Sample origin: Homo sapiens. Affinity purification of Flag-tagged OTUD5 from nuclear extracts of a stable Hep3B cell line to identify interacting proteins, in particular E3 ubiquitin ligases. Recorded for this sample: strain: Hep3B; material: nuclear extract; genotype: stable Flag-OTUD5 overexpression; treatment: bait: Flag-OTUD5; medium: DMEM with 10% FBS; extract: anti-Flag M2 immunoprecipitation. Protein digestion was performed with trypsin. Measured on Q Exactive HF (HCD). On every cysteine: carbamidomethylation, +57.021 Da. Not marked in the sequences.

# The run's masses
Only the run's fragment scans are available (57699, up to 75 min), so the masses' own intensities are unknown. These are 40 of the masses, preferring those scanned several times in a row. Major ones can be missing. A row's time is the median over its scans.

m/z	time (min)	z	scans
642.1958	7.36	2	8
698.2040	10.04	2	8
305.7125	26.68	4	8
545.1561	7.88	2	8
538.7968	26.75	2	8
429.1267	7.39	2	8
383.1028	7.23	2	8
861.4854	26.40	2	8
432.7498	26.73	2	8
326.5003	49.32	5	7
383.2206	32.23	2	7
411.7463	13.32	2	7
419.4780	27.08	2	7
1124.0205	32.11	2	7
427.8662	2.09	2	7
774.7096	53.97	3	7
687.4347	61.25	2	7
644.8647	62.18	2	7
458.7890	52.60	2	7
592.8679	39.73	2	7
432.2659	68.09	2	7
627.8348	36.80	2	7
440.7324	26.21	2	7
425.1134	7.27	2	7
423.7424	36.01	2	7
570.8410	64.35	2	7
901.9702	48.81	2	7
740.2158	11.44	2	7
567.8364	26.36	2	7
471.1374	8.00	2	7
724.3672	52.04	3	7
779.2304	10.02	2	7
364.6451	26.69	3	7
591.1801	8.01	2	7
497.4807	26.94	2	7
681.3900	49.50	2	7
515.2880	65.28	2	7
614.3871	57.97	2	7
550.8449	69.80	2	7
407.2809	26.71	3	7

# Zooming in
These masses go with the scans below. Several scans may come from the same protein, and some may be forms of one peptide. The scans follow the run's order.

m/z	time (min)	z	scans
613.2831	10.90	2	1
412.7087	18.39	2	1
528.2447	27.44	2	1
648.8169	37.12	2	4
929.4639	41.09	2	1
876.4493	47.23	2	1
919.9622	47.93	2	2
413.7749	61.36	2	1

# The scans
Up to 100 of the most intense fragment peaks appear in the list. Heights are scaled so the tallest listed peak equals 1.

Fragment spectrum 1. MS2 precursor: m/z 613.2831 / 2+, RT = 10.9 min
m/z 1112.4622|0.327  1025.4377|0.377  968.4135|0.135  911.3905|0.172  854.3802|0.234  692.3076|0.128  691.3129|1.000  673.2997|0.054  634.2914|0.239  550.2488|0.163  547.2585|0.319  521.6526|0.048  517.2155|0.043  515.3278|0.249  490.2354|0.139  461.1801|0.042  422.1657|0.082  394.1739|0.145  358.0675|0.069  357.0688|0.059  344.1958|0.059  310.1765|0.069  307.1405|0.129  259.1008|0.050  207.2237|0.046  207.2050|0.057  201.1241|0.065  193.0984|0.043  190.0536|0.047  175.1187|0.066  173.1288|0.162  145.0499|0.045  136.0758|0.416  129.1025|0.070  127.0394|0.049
Proposed sequence: ISGGGYGSGGGSGGR (almost certain)
Fragment ions: y9 (691.3129) | imm(Y) (136.0758) | y13 (1025.4377) | y14 (1112.4622) | y7 (547.2585) | y8 (634.2914) | y10 (854.3802) | y11 (911.3905) | a2 (173.1288) | y6 (490.2354) | y12 (968.4135) | y1 (175.1187) | b2 (201.1241) | y9-H2O (673.2997) | SGGG internal (259.1008)

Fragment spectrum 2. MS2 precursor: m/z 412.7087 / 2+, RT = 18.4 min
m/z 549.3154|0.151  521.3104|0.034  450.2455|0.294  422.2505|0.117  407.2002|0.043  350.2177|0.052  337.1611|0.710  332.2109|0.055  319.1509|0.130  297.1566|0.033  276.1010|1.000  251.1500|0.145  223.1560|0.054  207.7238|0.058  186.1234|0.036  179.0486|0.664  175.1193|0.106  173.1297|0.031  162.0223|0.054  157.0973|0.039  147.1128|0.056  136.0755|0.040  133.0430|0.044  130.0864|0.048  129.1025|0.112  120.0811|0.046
Proposed sequence: AQHIVPC (highly likely)
Fragment ions: y2 (276.1010) | b3 (337.1611) | y1 (179.0486) | b4 (450.2455) | b5 (549.3154) | HI internal (251.1500) | b3-H2O (319.1509) | a4 (422.2505) | HI-CO internal (223.1560) | HIV internal (350.2177) | imm(C(cam)) (133.0430)

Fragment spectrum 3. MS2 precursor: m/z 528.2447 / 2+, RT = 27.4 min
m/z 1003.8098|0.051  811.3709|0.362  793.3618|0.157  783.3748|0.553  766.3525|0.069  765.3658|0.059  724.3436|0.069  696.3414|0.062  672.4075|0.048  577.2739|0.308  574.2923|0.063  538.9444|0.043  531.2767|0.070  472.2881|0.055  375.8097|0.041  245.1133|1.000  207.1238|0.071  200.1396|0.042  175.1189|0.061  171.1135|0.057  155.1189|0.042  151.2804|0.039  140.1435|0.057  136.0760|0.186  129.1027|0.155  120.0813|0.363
Proposed sequence: RFGSEFSPE (more likely than not)
Fragment ions: y2 (245.1133) | a7 (783.3748) | imm(F) (120.0813) | b7 (811.3709) | b5 (577.2739) | b7-H2O (793.3618) | b6 (724.3436) | a6 (696.3414)

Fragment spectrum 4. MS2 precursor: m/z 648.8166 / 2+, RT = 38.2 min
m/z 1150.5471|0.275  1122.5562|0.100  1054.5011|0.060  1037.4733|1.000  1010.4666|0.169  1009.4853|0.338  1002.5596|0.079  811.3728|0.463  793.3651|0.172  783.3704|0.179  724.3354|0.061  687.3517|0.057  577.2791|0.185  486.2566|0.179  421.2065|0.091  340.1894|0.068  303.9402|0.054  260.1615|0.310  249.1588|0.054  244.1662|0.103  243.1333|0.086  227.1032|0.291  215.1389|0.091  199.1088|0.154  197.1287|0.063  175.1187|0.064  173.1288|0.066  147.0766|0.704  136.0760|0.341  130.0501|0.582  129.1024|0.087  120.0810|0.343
Proposed sequence: RFGSEFSPELQ (almost certain)
Fragment ions: b9 (1037.4733) | y1 (147.0766) | y1-NH3 (130.0501) | b7 (811.3728) | imm(F) (120.0810) | y2 (260.1615) | PE internal (227.1032) | b10 (1150.5471) | b5 (577.2791) | y4 (486.2566) | b7-H2O (793.3651) | PE-CO internal (199.1088) | a10 (1122.5562) | y2-NH3 (243.1333) | PEL internal (340.1894) | b6 (724.3354)

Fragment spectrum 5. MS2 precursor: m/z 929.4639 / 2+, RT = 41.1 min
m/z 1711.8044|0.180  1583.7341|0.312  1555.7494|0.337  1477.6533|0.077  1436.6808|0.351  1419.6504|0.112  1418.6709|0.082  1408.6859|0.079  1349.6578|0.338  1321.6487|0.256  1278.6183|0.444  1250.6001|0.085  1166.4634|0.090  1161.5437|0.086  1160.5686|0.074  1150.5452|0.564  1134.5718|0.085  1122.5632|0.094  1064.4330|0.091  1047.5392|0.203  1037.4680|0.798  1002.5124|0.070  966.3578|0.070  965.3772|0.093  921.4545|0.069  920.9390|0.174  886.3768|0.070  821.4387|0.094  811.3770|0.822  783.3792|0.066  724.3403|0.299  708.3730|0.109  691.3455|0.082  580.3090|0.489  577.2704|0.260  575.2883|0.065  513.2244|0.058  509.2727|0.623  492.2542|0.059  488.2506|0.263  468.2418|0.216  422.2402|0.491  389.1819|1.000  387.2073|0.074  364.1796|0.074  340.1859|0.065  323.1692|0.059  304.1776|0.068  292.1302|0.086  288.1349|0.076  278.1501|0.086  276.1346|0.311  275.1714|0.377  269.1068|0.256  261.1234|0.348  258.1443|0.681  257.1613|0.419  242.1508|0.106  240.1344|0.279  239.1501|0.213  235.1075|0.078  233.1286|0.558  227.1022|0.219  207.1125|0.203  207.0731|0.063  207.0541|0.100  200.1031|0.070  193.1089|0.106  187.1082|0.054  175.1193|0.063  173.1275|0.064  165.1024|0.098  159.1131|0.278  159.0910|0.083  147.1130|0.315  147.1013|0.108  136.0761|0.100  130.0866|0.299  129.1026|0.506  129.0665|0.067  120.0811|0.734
Compared with scan 4, this peptide measures about 561.29 Da heavier. The peaks in common include scan 4's b5, b6, b7, b9 and b10. Shifted by that mass: that scan's y1 to 708.3730 (y6 here), y2 to 821.4387 (y7 here), y4 to 1047.5392 (y9 here).
Proposed sequence: RFGSEFSPELQASFQK (almost certain)
Fragment ions: b7 (811.3770) | b9 (1037.4680) | imm(F) (120.0811) | y2-NH3 (258.1443) | y4 (509.2727) | b10 (1150.5452) | y1-H2O (129.1026) | y3 (422.2402) | y5 (580.3090) | b11 (1278.6183) | y2-H2O (257.1613) | y2 (275.1714) | b13 (1436.6808) | b12 (1349.6578) | a14 (1555.7494) | y1 (147.1130) | b14 (1583.7341) | FQ internal (276.1346) | b6 (724.3403) | y1-NH3 (130.0866) | b5 (577.2704) | a12 (1321.6487) | PE internal (227.1022) | PELQ internal (468.2418) | FS-CO internal (207.1125) | y9 (1047.5392) | b15 (1711.8044) | p-NH3^2+ (920.9390) | b13-NH3 (1419.6504) | y6 (708.3730) | LQ internal (242.1508) | y7 (821.4387) | a10 (1122.5632) | FGS internal (292.1302) | y10 (1134.5718) | y6-NH3 (691.3455) | b13-H2O (1418.6709) | a13 (1408.6859) | FS internal (235.1075) | QA internal (200.1031) | b2 (304.1776) | b14-H2O^2+ (783.3792) | PEL internal (340.1859) | y4-NH3 (492.2542)

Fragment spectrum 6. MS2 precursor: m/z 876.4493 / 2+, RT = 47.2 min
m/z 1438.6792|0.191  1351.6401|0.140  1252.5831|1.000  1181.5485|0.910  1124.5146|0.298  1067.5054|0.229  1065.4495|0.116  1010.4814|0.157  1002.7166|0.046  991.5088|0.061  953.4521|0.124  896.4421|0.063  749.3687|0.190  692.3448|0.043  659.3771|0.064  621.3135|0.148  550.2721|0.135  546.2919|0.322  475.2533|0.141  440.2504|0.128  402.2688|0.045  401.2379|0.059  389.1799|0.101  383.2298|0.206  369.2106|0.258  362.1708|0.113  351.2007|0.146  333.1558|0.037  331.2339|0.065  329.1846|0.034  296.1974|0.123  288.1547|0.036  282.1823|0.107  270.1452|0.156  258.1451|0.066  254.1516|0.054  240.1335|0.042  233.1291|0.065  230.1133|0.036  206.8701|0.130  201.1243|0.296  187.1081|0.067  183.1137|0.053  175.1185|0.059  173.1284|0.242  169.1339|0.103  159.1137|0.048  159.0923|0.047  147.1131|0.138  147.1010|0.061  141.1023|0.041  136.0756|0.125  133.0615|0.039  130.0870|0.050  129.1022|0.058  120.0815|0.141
Proposed sequence: ISISVAGGGGGFGAAGGFGGR (almost certain)
Fragment ions: y16 (1252.5831) | y15 (1181.5485) | y14 (1124.5146) | b2 (201.1243) | a2 (173.1284) | y13 (1067.5054) | b4-H2O (383.2298) | y18 (1438.6792) | y9 (749.3687) | y12 (1010.4814) | SIS-H2O internal (270.1452) | y7 (621.3135) | imm(F) (120.0815) | y17 (1351.6401) | y6 (550.2721) | y11 (953.4521) | b3-H2O (296.1974) | SV internal (187.1081) | SVA internal (258.1451) | y10 (896.4421) | b4 (401.2379) | y1 (175.1185) | b2-H2O (183.1137) | SV-CO internal (159.1137) | y8 (692.3448) | SVA-H2O internal (240.1335) | GFGA internal (333.1558) | SIS internal (288.1547)

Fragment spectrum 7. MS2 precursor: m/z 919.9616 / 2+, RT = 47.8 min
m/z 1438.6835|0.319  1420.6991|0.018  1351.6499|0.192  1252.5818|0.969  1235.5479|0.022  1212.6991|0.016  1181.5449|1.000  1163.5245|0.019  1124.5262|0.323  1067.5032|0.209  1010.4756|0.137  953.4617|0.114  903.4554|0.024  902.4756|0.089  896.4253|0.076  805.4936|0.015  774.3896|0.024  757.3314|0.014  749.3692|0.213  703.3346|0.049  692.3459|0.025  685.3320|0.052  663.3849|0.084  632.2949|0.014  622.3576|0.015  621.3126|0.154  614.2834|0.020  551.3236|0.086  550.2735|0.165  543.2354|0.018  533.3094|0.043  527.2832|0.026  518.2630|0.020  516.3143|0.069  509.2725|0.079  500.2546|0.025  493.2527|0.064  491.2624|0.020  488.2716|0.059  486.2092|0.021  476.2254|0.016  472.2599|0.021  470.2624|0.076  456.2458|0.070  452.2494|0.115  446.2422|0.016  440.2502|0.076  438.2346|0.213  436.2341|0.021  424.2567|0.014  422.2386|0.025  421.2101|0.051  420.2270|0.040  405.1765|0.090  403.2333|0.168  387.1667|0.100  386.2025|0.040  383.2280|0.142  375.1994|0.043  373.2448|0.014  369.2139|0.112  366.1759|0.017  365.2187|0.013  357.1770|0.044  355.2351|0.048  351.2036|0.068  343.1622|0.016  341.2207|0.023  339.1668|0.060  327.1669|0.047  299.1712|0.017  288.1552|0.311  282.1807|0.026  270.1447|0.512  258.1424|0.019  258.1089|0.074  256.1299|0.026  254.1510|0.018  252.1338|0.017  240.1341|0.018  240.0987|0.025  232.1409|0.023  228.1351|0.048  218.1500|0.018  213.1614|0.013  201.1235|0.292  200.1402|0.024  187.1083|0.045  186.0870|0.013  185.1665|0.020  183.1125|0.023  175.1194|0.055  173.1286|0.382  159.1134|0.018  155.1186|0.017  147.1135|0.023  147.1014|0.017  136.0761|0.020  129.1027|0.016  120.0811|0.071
Compared with scan 6, the neutral mass is about 87.02 Da heavier. Shared peaks include that scan's y11, y12, y13, y14, y15, y16, y17 and y18. Shifted by that mass: that scan's b2 to 288.1552 (b3 here), b4 to 488.2716 (b5 here).
Proposed sequence: SISISVAGGGGGFGAAGGFGGR (almost certain)
Fragment ions: y15 (1181.5449) | y16 (1252.5818) | b3-H2O (270.1447) | a2 (173.1286) | y14 (1124.5262) | y18 (1438.6835) | b3 (288.1552) | b2 (201.1235) | y9 (749.3692) | y13 (1067.5032) | y17 (1351.6499) | y6 (550.2735) | y7 (621.3126) | b4-H2O (383.2280) | y12 (1010.4756) | y11 (953.4617) | b5-H2O (470.2624) | imm(F) (120.0811) | y5 (493.2527) | b5 (488.2716) | y1 (175.1194) | VAG internal (228.1351) | SV internal (187.1083) | y8 (692.3459) | b2-H2O (183.1125) | y2 (232.1409) | y16-NH3 (1235.5479) | y4 (436.2341) | SV-CO internal (159.1134) | y5-NH3 (476.2254) | AGG internal (186.0870)

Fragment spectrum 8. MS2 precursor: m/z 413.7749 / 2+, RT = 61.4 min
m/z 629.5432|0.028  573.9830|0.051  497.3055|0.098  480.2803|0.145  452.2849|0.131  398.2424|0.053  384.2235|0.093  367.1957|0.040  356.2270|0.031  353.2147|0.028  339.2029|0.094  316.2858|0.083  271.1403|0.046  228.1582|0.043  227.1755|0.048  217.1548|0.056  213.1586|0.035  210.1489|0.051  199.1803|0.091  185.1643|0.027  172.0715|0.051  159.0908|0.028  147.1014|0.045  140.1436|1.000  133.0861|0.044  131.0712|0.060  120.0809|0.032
Proposed sequence: LLGNVLVV (almost certain)
Fragment ions: b5-NH3 (480.2803) | b5 (497.3055) | a2 (199.1803) | y2 (217.1548) | b4 (398.2424) | b2 (227.1755)

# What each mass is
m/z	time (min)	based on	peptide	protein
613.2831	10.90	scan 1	ISGGGYGSGGGSGGR	KRT2 (or a close relative), a contaminant
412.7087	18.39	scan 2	AQHIVPC	RPA2
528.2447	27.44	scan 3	RFGSEFSPE (uncertain)	Hemoglobin fetal subunit beta (P02081) of Bos taurus (or a close relative), a contaminant, if the peptide is right
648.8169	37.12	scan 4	RFGSEFSPELQ	Hemoglobin fetal subunit beta (P02081) of Bos taurus (or a close relative), a contaminant
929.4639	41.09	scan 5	RFGSEFSPELQASFQK	Hemoglobin fetal subunit beta (P02081) of Bos taurus (or a close relative), a contaminant
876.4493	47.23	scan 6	ISISVAGGGGGFGAAGGFGGR	KRT2 (or a close relative), a contaminant
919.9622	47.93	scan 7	SISISVAGGGGGFGAAGGFGGR	KRT2 (or a close relative), a contaminant
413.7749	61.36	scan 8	LLGNVLVV	Hemoglobin fetal subunit beta (P02081) of Bos taurus (or a close relative), a contaminant

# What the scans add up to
- Scans 1, 6 and 7: 3 peptides of Keratin, type II cytoskeletal 2 epidermal (KRT2, P35908), a common contaminant. These scans cover residues 71-92 and 558-572 of its 639 residues.
- Scans 4, 5 and 8: 3 peptides of Hemoglobin fetal subunit beta (P02081, Bos taurus), a common contaminant. These scans cover residues 104-111 and 116-131 of its 145 residues. Scan 3 may belong here too.